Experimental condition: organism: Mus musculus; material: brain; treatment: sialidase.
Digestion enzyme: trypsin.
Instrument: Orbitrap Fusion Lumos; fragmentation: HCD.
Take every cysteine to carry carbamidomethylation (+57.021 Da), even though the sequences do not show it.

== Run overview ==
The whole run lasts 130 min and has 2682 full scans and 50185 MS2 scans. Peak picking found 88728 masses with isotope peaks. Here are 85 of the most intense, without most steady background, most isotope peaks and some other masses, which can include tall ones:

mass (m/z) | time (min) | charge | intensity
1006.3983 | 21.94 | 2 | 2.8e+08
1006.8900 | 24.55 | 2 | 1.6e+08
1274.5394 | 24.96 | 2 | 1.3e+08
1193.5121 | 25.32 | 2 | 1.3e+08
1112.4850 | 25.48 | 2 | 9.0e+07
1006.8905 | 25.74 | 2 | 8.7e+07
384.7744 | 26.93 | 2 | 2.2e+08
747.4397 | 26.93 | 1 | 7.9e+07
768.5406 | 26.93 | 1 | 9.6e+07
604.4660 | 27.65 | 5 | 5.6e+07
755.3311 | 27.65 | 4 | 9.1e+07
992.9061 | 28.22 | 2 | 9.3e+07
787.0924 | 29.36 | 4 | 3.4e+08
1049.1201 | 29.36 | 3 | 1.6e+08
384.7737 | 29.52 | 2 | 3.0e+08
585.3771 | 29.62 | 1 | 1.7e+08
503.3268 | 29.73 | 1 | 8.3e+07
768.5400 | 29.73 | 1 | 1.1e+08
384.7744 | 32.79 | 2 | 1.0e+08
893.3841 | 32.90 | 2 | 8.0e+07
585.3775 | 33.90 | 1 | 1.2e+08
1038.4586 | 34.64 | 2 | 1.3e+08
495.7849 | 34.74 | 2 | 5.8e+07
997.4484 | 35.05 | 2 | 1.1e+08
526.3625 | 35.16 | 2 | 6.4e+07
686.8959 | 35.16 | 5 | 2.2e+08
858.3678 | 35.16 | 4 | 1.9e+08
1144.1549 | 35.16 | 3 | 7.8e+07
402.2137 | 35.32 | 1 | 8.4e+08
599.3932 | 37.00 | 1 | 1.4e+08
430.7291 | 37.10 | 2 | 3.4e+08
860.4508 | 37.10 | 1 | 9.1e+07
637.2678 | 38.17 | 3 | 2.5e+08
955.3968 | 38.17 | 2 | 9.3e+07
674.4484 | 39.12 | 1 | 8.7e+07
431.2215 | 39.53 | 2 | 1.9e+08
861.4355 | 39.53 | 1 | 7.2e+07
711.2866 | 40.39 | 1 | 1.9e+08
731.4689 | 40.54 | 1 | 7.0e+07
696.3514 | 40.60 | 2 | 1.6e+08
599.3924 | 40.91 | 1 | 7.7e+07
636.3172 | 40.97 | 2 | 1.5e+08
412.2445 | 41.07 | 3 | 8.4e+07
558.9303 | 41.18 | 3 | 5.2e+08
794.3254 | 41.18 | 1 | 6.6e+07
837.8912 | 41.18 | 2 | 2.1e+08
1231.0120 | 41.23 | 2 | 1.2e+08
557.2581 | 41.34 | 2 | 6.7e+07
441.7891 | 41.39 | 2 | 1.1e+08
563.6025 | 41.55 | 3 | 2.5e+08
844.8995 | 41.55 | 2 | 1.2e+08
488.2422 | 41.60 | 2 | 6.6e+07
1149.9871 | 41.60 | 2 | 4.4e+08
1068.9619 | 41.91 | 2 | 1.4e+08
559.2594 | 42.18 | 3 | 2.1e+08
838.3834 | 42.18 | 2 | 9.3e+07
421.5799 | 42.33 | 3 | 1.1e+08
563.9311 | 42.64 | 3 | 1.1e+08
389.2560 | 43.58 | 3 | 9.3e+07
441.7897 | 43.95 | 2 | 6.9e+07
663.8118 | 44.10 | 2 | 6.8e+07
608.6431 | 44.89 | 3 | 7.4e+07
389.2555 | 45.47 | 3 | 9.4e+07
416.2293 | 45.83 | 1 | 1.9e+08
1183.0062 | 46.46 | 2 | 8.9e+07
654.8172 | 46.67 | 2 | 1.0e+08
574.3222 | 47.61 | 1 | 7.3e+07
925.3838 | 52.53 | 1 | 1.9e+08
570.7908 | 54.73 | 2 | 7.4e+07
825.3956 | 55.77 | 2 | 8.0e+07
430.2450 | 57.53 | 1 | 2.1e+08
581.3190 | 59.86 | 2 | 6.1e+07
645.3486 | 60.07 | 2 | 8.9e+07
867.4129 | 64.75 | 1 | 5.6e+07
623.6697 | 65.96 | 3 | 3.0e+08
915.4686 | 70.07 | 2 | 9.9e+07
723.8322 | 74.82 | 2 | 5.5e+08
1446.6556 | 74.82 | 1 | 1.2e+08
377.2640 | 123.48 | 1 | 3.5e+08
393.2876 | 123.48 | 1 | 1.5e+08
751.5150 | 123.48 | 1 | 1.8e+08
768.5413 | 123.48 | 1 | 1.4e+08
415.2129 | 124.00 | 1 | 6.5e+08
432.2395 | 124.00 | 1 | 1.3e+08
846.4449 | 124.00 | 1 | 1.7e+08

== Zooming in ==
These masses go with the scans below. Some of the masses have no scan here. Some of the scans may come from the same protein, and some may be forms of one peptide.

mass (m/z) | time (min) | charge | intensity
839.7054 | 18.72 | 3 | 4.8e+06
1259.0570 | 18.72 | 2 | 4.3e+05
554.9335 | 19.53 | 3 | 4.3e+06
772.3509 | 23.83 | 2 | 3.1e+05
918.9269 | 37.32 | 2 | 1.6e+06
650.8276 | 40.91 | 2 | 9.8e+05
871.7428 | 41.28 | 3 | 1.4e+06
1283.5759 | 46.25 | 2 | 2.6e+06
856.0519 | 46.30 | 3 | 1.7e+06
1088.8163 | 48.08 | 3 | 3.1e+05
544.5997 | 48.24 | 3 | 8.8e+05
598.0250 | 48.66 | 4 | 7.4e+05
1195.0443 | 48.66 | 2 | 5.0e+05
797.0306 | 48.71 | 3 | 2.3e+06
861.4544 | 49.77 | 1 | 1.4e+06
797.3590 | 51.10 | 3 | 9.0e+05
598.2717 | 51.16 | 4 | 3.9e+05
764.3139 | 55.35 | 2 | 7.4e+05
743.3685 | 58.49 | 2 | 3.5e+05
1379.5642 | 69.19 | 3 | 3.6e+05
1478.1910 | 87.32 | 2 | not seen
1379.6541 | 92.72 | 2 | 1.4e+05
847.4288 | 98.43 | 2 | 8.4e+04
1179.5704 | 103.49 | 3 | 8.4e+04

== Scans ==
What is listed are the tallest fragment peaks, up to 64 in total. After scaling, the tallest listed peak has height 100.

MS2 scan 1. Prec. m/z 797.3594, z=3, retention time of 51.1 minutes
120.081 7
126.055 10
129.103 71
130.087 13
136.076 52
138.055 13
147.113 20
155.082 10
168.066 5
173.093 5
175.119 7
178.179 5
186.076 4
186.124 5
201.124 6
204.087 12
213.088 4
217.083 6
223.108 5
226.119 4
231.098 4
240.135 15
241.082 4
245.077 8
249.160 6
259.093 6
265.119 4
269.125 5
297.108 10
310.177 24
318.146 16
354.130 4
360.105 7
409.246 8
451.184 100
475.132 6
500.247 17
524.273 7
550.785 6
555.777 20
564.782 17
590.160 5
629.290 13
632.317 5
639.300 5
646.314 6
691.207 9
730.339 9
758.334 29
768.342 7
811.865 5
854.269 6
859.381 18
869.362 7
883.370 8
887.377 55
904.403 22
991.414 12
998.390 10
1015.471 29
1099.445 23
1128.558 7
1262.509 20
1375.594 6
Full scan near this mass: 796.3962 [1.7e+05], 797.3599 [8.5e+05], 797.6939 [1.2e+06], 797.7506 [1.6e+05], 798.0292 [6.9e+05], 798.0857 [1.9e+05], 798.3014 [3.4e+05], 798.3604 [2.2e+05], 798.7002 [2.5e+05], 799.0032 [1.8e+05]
Assigned peaks:
y1-H2O: 129.103
y1-NH3: 130.087
imm Y: 136.076
y1: 147.113
int(TD): 217.083
int(EE-CO): 231.098
int(EE-H2O): 241.082
int(DE): 245.077
int(EE): 259.093
int(YT): 265.119
b2-NH3: 269.125
y2: 310.177
int(DDE): 360.105
y3: 409.246
int(DDED): 475.132
b4: 500.247
y4: 524.273
b9-H2O^2: 555.777
b9^2: 564.782
b5: 629.290
y5: 639.300
b10^2: 646.314
a6: 730.339
b6: 758.334
y6: 768.342
b13^2: 811.865
a7: 859.381
b7-H2O: 869.362
y7: 883.370
b7: 887.377
b16^2: 991.414
y8: 998.390
b8: 1015.471
y9: 1099.445
b9: 1128.558
y10: 1262.509
y11: 1375.594
Proposed peptide: ERVDEEQ[Deamidated]KLYTDDEDDVYK (prob. 0.99)
From: Secretogranin-2 (Scg2, Q03517)

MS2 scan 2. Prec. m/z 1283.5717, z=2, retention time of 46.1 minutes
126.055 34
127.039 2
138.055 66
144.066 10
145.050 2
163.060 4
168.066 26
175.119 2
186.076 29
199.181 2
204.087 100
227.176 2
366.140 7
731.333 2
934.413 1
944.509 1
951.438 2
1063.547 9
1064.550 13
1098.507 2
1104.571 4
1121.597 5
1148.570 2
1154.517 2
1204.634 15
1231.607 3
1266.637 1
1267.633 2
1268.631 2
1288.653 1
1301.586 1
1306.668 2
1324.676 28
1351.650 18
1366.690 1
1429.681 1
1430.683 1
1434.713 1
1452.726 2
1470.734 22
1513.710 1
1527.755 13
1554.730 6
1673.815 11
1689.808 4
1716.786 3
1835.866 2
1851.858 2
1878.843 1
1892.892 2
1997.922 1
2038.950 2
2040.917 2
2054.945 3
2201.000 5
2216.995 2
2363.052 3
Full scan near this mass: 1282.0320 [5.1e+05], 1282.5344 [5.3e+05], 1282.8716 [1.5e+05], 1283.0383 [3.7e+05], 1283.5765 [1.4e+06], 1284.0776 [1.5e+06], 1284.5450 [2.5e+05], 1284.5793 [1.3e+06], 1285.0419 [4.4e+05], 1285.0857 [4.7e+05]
Assigned peaks:
HexNAc fragment oxonium: 138.055
HexNAc fragment oxonium: 144.066
HexNAc-2H2O oxonium: 168.066
y1: 175.119
HexNAc-H2O oxonium: 186.076
a2: 199.181
HexNAc oxonium: 204.087
b2: 227.176
HexHexNAc oxonium: 366.140
y7-NH3: 731.333
Y0: 1121.597
Y1: 1324.676
Y1+Fuc: 1470.734
Y2: 1527.755
Y2+Fuc: 1673.815
Y3: 1689.808
Y4: 1851.858
Proposed peptide: LLFPTN[Glycan:HexNAc4Hex3Fuc1]SSSR (prob. 0.90)
From: Neural cell adhesion molecule L1 (L1cam, P11627)

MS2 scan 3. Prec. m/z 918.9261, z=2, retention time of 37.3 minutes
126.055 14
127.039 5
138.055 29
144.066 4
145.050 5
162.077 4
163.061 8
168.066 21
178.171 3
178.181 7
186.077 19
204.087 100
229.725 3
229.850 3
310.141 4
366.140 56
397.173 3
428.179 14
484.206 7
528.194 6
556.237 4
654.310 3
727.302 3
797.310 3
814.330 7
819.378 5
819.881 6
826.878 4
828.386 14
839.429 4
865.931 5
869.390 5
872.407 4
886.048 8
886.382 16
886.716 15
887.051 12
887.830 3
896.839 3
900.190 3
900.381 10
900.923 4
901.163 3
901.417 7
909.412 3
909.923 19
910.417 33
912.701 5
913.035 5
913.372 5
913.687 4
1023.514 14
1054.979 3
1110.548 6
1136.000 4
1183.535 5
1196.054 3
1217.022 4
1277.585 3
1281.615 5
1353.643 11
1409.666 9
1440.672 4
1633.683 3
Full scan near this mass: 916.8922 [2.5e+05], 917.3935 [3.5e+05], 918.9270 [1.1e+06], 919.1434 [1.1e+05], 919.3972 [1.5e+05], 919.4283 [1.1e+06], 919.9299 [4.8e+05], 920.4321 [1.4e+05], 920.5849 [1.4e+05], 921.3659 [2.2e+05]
Assigned peaks:
y5: 654.310
y6-NH3: 797.310
y6: 814.330
y7-H2O: 909.412
prec-H2O^2: 909.923
b7: 910.417
b8: 1023.514
b9: 1183.535
Proposed peptide: RLQEDMHICNETYK (prob. 0.40)
From: cAMP-regulated phosphoprotein 21 (Arpp21, Q9DCB4), if the peptide is right

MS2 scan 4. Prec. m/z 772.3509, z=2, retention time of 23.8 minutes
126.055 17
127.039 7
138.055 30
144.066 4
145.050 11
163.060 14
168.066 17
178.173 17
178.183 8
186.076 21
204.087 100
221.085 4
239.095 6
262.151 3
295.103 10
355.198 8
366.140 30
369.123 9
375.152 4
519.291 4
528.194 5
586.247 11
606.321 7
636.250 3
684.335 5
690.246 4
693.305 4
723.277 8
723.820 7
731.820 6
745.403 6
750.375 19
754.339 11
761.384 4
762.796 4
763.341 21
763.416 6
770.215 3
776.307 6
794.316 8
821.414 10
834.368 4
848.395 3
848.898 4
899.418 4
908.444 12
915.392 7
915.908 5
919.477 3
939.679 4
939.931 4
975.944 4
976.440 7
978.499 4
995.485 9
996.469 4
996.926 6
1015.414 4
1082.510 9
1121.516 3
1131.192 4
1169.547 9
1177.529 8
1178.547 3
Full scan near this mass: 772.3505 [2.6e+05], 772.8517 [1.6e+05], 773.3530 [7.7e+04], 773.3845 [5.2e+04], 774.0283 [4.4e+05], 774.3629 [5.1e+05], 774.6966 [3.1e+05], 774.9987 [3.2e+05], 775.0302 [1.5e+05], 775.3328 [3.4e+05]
Assigned peaks:
y2: 262.151
b4: 375.152
y5: 519.291
y6: 606.321
b7: 636.250
y15^2: 693.305
b8: 723.277
y8: 750.375
prec-H2O^2: 763.341
b9-H2O: 776.307
b9: 794.316
y9: 821.414
y10: 908.444
y11: 995.485
y12: 1082.510
y13: 1169.547
Proposed peptide: TGSESSSSAGSSGSLSR (prob. 0.99)
From: cAMP-regulated phosphoprotein 21 (Arpp21, Q9DCB4)

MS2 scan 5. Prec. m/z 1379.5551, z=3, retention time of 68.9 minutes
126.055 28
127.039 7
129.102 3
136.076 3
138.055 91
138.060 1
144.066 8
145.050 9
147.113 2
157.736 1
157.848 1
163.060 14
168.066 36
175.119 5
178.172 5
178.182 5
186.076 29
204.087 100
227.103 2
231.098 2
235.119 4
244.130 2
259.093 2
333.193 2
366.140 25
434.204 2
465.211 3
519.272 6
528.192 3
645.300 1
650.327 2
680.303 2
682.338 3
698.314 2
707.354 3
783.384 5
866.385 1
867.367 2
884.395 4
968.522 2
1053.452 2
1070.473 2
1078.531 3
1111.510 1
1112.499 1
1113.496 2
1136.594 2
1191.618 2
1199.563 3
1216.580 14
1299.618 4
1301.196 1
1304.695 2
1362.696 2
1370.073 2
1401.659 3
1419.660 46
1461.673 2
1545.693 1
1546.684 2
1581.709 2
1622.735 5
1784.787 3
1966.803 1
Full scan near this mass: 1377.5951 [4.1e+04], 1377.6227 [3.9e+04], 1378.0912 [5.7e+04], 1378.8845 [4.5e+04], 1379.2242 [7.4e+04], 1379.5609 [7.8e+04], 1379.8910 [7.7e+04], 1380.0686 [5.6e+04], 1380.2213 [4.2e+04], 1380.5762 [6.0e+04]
Assigned peaks:
y1-H2O: 129.102
imm Y: 136.076
HexNAc fragment oxonium: 138.055
HexNAc fragment oxonium: 144.066
y1: 147.113
HexNAc-2H2O oxonium: 168.066
HexNAc-H2O oxonium: 186.076
HexNAc oxonium: 204.087
y2: 333.193
HexHexNAc oxonium: 366.140
b4: 434.204
y3: 519.272
Hex2HexNAc oxonium: 528.192
b6-H2O: 680.303
y4: 682.338
b6: 698.314
y5: 783.384
b7-H2O: 866.385
b7-NH3: 867.367
b7: 884.395
b8-NH3: 1053.452
b8: 1070.473
Y0: 1216.580
Y1: 1419.660
Y2: 1622.735
Y3: 1784.787
Proposed peptide: GYNVTYWWK plus an N-glycan near 2920 Da; its composition is open (prob. 0.90)
From: Neural cell adhesion molecule L1 (L1cam, P11627)

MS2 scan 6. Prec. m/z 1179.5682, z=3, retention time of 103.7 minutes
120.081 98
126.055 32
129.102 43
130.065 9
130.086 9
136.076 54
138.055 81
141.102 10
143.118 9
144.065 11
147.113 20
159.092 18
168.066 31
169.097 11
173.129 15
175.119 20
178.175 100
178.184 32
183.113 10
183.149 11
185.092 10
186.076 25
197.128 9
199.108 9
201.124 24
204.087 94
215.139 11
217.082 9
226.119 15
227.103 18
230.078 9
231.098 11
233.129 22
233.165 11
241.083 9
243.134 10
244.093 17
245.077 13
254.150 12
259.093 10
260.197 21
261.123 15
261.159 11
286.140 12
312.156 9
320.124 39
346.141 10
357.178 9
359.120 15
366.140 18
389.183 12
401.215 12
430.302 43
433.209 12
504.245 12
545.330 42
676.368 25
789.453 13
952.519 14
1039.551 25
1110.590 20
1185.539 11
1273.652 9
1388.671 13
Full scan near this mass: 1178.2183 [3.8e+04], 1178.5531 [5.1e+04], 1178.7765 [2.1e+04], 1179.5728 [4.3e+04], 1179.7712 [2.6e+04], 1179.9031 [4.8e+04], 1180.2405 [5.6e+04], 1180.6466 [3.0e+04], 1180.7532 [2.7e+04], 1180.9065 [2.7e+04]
Assigned peaks:
imm F: 120.081
y1-H2O: 129.102
y1-NH3: 130.086
imm Y: 136.076
y1: 147.113
y2: 260.197
int(N[Deamidated]GI): 286.140
b3: 320.124
int(LEN): 357.178
int(END): 359.120
y4: 430.302
b4: 433.209
b5: 504.245
y5: 545.330
y6: 676.368
y7: 789.453
y8: 952.519
y9: 1039.551
y10: 1110.590
y11: 1273.652
y12: 1388.671
Proposed peptide: GDFLASLENDIKPAFGTNQ[Deamidated]EDYASYIMN[Deamidated]GIIK (prob. 0.35); else GDFLASLENDIKPAFGTN[Deamidated]QEDYASYIMN[Deamidated]GIIK (prob. 0.25); else GDFLASLEN[Deamidated]DIKPAFGTNQEDYASYIMN[Deamidated]GIIK (prob. 0.15); else GDFLASLENDIKPAFGTNQEDYASYIMN[Deamidated]GIIK as its M+1 isotope (prob. 0.10)
From: Vesicle-fusing ATPase (Nsf, P46460)

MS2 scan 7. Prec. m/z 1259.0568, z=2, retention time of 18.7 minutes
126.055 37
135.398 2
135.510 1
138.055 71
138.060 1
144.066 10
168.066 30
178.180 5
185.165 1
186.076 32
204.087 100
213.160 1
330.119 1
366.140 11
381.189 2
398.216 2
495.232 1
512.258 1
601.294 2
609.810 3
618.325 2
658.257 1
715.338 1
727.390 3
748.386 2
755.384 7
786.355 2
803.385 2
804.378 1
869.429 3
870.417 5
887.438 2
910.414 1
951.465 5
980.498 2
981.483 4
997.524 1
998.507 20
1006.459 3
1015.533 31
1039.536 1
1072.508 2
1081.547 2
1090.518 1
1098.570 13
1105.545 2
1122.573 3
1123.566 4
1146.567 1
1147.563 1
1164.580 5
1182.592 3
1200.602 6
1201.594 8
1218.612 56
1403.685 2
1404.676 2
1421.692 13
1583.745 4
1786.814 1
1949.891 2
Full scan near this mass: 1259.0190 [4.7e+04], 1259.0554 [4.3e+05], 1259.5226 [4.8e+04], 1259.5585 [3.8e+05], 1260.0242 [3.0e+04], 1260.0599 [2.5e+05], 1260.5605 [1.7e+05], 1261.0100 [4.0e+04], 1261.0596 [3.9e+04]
Assigned peaks:
HexNAc fragment oxonium: 138.055
HexNAc fragment oxonium: 144.066
HexNAc-2H2O oxonium: 168.066
a2: 185.165
HexNAc-H2O oxonium: 186.076
HexNAc oxonium: 204.087
b2: 213.160
HexHexNAc oxonium: 366.140
y3-NH3: 381.189
y3: 398.216
y4-NH3: 495.232
y4: 512.258
b5-NH3: 601.294
Y1^2: 609.810
b5: 618.325
a6: 727.390
b6: 755.384
y6-NH3: 786.355
y6: 803.385
b7: 869.429
Y0: 1015.533
Y1: 1218.612
Y2: 1421.692
Y3: 1583.745
Proposed peptide: VIYQNHNK, glycosylated (about 1502 Da of glycan, composition uncertain) (prob. 0.90)
From: Neural cell adhesion molecule L1 (L1cam, P11627)

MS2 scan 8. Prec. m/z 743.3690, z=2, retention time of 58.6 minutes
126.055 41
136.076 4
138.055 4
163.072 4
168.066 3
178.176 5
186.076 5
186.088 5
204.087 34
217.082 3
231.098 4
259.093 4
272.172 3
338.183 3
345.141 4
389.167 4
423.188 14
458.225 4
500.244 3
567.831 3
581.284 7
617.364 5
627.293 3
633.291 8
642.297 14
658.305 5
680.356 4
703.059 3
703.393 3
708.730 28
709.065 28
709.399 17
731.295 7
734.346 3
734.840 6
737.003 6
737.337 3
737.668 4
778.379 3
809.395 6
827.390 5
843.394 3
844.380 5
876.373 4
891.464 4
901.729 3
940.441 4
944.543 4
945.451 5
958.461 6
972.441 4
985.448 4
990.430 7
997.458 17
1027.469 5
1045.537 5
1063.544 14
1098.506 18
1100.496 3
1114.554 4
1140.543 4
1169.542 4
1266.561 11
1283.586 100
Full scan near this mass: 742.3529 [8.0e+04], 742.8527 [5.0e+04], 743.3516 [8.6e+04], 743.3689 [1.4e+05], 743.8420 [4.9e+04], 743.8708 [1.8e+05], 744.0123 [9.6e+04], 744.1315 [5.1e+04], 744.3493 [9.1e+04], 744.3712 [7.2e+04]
Assigned peaks:
imm Y: 136.076
y2: 163.072
a2: 231.098
b2: 259.093
y4: 423.188
y9: 958.461
b10-H2O: 1045.537
b10: 1063.544
y11: 1114.554
Proposed peptide: EELGVVVHEAPYSG (prob. 0.70)
From: Neural cell adhesion molecule L1 (L1cam, P11627), if the peptide is right

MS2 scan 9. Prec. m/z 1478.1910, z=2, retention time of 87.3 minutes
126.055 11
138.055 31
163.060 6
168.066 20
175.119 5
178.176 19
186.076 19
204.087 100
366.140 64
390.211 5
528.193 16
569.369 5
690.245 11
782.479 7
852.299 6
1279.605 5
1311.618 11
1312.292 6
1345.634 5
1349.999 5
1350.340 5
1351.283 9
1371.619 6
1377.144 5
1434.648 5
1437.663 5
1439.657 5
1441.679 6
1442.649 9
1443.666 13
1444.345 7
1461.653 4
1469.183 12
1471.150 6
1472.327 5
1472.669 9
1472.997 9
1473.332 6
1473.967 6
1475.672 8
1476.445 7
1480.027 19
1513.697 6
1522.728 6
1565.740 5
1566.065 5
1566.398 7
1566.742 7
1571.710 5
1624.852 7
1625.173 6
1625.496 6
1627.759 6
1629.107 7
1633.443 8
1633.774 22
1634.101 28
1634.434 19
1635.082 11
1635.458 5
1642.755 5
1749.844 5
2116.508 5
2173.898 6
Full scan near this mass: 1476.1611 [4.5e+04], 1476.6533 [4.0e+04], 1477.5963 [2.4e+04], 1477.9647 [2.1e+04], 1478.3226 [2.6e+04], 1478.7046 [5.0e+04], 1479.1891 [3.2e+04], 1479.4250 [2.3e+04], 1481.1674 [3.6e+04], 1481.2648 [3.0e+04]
Assigned peaks:
y1: 175.119
y4: 390.211
b5: 569.369
b7: 782.479
y12: 1279.605
y13: 1442.649
prec-H2O^2: 1469.183
b14: 1513.697
y14: 1571.710
y20: 2173.898
Proposed peptide: TLQLLNVGEEDDGEYTCLAEN[Deamidated]SLGSAR (prob. 0.75)
From: Neural cell adhesion molecule L1 (L1cam, P11627), if the peptide is right

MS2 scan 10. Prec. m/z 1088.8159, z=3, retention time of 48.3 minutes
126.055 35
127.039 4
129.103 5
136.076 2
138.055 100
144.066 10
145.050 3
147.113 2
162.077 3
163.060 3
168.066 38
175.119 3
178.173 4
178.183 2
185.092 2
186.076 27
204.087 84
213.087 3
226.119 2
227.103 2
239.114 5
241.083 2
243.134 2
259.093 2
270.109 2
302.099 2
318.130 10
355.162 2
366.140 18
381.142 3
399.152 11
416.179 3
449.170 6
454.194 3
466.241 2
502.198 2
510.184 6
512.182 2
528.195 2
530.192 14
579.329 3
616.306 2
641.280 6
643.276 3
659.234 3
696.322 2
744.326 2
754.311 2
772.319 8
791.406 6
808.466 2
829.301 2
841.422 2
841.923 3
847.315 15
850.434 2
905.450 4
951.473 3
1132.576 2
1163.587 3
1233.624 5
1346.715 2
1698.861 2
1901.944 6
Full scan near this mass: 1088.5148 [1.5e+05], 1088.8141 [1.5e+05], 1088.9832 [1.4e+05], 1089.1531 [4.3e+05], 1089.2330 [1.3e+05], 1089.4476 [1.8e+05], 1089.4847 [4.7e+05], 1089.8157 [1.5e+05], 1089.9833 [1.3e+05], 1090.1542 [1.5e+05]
Assigned peaks:
imm Y: 136.076
HexNAc fragment oxonium: 138.055
HexNAc fragment oxonium: 144.066
HexNAc-2H2O oxonium: 168.066
y1: 175.119
int(PD-CO): 185.092
HexNAc-H2O oxonium: 186.076
HexNAc oxonium: 204.087
int(PD): 213.087
b2: 239.114
HexHexNAc oxonium: 366.140
b4: 466.241
Hex2HexNAc oxonium: 528.195
y4: 579.329
y6: 791.406
y7: 905.450
Y1^2: 951.473
y9: 1132.576
b11: 1233.624
y11: 1346.715
Y0: 1698.861
Y1: 1901.944
Proposed peptide: THN[Glycan:HexNAc3Hex5Fuc1]LTNLNPDLQYR (prob. 0.90)
From: Neural cell adhesion molecule L1 (L1cam, P11627)

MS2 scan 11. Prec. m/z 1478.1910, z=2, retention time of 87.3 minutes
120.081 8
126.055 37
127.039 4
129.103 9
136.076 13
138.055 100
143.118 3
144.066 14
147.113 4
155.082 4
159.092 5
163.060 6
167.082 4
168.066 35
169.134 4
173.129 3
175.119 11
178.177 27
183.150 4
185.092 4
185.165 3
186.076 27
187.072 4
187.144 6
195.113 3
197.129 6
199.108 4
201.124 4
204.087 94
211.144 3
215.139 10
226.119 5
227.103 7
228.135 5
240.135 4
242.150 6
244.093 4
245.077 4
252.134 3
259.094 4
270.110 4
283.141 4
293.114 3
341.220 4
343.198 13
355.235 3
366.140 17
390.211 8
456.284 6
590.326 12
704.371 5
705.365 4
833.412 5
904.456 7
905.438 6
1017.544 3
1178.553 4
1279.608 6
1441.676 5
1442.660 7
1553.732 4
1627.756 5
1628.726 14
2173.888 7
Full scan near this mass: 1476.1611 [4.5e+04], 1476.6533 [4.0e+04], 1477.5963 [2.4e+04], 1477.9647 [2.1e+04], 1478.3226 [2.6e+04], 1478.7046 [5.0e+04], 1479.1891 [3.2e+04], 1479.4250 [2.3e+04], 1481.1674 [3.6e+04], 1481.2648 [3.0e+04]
Assigned peaks: none made
Proposed peptide: no peptide assigned

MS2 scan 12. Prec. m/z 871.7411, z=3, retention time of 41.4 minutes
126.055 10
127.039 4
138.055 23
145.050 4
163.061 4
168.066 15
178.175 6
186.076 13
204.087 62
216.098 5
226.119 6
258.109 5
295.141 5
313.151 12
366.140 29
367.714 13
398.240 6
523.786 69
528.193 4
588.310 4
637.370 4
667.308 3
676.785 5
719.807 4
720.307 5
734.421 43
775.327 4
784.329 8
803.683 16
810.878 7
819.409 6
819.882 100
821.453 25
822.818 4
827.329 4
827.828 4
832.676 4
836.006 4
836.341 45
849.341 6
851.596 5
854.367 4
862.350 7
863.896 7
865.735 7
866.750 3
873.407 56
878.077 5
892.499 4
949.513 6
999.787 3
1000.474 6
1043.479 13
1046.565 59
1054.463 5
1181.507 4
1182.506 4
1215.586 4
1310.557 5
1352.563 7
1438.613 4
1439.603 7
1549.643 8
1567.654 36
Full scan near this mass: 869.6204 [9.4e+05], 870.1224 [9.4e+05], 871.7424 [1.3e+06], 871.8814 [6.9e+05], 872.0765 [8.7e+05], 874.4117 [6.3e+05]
Assigned peaks: none made
Proposed peptide: no peptide assigned

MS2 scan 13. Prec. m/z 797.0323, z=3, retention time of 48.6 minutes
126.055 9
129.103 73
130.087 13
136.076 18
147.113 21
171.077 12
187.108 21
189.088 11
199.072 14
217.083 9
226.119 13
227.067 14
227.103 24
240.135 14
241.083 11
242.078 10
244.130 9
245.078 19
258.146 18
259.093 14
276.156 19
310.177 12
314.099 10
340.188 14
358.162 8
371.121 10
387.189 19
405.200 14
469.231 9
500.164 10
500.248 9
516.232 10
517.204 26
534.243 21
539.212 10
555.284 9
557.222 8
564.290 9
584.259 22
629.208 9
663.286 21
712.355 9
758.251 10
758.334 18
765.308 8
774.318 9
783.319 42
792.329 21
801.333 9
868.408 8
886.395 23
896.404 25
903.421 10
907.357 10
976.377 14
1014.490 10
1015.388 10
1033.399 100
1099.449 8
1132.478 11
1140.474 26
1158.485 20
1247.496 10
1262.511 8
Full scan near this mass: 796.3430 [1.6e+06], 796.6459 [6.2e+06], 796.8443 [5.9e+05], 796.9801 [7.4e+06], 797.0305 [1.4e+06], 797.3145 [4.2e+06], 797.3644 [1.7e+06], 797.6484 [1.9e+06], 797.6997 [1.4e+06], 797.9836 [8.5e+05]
Against scan 1, this peptide measures about 0.98 Da lighter. Shared peaks include scan 1's b4, b6, y1, y2, y9 and y10. Moved by the same mass, divided by the ion's charge: scan 1's b7 to 886.395, b8 to 1014.490, b9^2 to 564.290.
Assigned peaks:
y1-H2O: 129.103
y1-NH3: 130.087
imm Y: 136.076
y1: 147.113
y2: 310.177
b4: 500.248
b9-H2O^2: 555.284
b9^2: 564.290
b6: 758.334
b7: 886.395
b8: 1014.490
y9: 1099.449
y10: 1262.511
Proposed peptide: ERVDEEQKLYTDDEDDVYK (prob. 0.90)
From: Secretogranin-2 (Scg2, Q03517)

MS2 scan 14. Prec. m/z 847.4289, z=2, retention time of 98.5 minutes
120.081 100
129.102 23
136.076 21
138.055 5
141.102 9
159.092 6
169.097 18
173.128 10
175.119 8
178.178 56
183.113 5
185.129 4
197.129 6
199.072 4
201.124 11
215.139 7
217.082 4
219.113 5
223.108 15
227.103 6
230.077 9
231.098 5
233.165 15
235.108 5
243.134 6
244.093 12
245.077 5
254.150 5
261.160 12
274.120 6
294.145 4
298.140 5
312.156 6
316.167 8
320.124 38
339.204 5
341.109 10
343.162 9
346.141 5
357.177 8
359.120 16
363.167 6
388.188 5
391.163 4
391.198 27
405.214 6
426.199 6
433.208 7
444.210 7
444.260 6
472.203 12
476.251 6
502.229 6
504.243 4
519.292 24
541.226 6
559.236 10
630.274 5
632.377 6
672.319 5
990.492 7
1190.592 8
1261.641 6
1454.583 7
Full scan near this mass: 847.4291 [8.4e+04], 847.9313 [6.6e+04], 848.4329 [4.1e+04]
Assigned peaks:
imm F: 120.081
y2: 223.108
y3: 294.145
int(PAF): 316.167
b3: 320.124
int(END-H2O): 341.109
int(NDI): 343.162
int(LEN): 357.177
int(END): 359.120
y4: 391.198
a4: 405.214
b4: 433.208
int(SLEN): 444.210
int(KPAF): 444.260
int(LEND): 472.203
a5: 476.251
b5: 504.243
y5: 519.292
y6: 632.377
y9: 990.492
y12: 1261.641
Proposed peptide: GDFLASLENDIKPAFG (prob. 0.99)
From: Vesicle-fusing ATPase (Nsf, P46460)

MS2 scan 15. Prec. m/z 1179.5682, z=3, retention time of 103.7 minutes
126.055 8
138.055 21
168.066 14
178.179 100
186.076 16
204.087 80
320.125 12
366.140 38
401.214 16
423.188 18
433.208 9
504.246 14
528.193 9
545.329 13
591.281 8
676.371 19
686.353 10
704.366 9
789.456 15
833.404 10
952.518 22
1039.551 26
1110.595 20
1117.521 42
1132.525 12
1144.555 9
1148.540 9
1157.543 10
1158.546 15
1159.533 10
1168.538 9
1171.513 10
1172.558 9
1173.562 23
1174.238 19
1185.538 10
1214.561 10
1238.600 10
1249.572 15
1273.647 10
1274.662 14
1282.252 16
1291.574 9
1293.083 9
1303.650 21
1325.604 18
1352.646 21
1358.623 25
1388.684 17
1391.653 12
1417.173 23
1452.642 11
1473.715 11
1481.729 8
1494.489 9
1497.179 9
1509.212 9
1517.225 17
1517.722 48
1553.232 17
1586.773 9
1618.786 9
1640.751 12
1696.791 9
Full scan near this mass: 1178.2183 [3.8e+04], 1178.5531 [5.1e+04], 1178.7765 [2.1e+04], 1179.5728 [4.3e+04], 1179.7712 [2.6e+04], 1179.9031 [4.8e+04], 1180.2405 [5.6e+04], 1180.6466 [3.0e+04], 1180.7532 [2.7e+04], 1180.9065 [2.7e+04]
Compared with scan 14, this peptide measures about 1842.84 Da heavier. Shared peaks include that scan's b3, b4 and b5.
Assigned peaks:
b3: 320.125
b4: 433.208
b5: 504.246
y5: 545.329
b6: 591.281
y6: 676.371
b7-H2O: 686.353
b7: 704.366
y7: 789.456
b8: 833.404
y8: 952.518
y9: 1039.551
y10: 1110.595
y20^2: 1117.521
b21^2: 1132.525
b11-H2O: 1157.543
b11-NH3: 1158.546
y21-H2O^2: 1172.558
prec-H2O^3: 1173.562
b23^2: 1249.572
y11: 1273.647
y11 iso1: 1274.662
b24^2: 1293.083
b12: 1303.650
y24^2: 1352.646
y12: 1388.684
y25^2: 1417.173
y26^2: 1473.715
y27^2: 1517.225
y13: 1517.722
Proposed peptide: GDFLASLENDIKPAFGTNQ[Deamidated]EDYASYIMN[Deamidated]GIIK (prob. 0.55); else GDFLASLENDIKPAFGTN[Deamidated]QEDYASYIMN[Deamidated]GIIK (prob. 0.35)
The fragments leave the site open.
From: Vesicle-fusing ATPase (Nsf, P46460)

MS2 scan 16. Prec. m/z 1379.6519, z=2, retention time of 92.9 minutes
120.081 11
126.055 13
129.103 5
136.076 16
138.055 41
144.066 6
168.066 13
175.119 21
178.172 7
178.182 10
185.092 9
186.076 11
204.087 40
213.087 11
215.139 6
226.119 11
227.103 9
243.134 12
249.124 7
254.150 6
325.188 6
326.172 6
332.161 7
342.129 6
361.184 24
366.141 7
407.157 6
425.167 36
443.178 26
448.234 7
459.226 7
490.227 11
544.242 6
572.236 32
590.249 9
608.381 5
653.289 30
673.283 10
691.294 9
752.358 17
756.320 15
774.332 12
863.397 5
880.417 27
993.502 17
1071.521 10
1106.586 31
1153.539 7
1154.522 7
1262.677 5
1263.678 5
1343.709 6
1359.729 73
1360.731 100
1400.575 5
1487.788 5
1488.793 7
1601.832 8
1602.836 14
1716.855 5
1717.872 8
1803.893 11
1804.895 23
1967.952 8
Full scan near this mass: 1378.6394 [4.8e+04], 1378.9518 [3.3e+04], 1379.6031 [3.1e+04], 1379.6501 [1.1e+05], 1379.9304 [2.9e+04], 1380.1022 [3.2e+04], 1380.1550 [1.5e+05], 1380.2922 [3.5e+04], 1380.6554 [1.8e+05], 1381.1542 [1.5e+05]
Assigned peaks: none made
Proposed peptide: unknown

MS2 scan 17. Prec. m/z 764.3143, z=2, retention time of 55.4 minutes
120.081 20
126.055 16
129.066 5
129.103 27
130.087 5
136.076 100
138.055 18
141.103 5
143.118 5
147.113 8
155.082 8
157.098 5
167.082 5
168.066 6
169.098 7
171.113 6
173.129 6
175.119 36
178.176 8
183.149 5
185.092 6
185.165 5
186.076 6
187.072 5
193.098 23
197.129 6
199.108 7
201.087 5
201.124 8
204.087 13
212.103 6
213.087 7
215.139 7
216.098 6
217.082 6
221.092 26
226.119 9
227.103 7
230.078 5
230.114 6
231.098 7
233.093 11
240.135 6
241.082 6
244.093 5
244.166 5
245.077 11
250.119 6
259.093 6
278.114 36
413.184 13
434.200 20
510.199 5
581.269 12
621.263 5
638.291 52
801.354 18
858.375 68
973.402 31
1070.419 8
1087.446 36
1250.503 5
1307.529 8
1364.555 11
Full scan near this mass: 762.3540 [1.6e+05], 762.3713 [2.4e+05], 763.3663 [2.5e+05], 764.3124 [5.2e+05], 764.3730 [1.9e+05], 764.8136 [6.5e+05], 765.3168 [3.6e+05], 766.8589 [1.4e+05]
Assigned peaks:
imm F: 120.081
imm Y: 136.076
y1: 175.119
a2: 193.098
b2: 221.092
int(ND): 230.078
a3: 250.119
b3: 278.114
y4: 434.200
y5: 581.269
y6-NH3: 621.263
y6: 638.291
y7: 801.354
y8: 858.375
y9: 973.402
y10-NH3: 1070.419
y10: 1087.446
y11: 1250.503
y12: 1307.529
y13: 1364.555
Proposed peptide: YGGYNDGYGFGSDR (prob. 0.99)
From: Heterogeneous nuclear ribonucleoprotein H2 (Hnrnph2, P70333)

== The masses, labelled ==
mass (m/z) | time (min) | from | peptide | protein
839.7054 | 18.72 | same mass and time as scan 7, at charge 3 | VIYQNHNK plus an N-glycan near 1502 Da; its composition is open | L1cam
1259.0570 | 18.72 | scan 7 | VIYQNHNK plus an N-glycan near 1502 Da; its composition is open | L1cam
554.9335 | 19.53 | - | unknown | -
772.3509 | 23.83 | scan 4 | TGSESSSSAGSSGSLSR | Arpp21
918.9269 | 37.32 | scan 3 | RLQEDMHICNETYK (only a guess) | Arpp21, if the peptide is right
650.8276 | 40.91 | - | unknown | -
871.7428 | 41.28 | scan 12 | unknown | -
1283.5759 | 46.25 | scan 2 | LLFPTN[Glycan:HexNAc4Hex3Fuc1]SSSR | L1cam
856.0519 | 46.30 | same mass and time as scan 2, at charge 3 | LLFPTN[Glycan:HexNAc4Hex3Fuc1]SSSR | L1cam
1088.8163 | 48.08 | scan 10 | THN[Glycan:HexNAc3Hex5Fuc1]LTNLNPDLQYR | L1cam
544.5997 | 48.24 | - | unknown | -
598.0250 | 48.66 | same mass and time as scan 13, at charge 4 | ERVDEEQKLYTDDEDDVYK | Scg2
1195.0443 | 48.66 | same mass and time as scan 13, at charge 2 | ERVDEEQKLYTDDEDDVYK | Scg2
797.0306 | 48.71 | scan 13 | ERVDEEQKLYTDDEDDVYK | Scg2
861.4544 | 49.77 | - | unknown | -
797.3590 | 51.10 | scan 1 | ERVDEEQ[Deamidated]KLYTDDEDDVYK | Scg2
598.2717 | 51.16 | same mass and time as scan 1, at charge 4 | ERVDEEQ[Deamidated]KLYTDDEDDVYK | Scg2
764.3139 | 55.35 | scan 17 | YGGYNDGYGFGSDR | Hnrnph2
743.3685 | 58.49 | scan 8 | EELGVVVHEAPYSG (uncertain) | L1cam, if the peptide is right
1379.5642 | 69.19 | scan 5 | GYNVTYWWK carrying about 2920 Da of N-glycan of unsettled composition | L1cam
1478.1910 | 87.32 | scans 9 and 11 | TLQLLNVGEEDDGEYTCLAEN[Deamidated]SLGSAR (uncertain) | L1cam, if the peptide is right
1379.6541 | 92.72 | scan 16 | unknown | -
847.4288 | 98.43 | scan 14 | GDFLASLENDIKPAFG | Nsf
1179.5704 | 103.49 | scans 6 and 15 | GDFLASLENDIKPAFGTNQ[Deamidated]EDYASYIMN[Deamidated]GIIK (site uncertain) | Nsf

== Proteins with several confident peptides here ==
- Scans 2, 5, 7 and 10: 4 peptides of Neural cell adhesion molecule L1 (L1cam, P11627). These scans cover residues 241-250, 287-294, 846-854 and 976-989 of its 1260 residues. Scans 8 and 9 may belong here too.
- Scans 6, 14 and 15: 2 peptides of Vesicle-fusing ATPase (Nsf, P46460). These scans cover residues 478-509 of its 744 residues.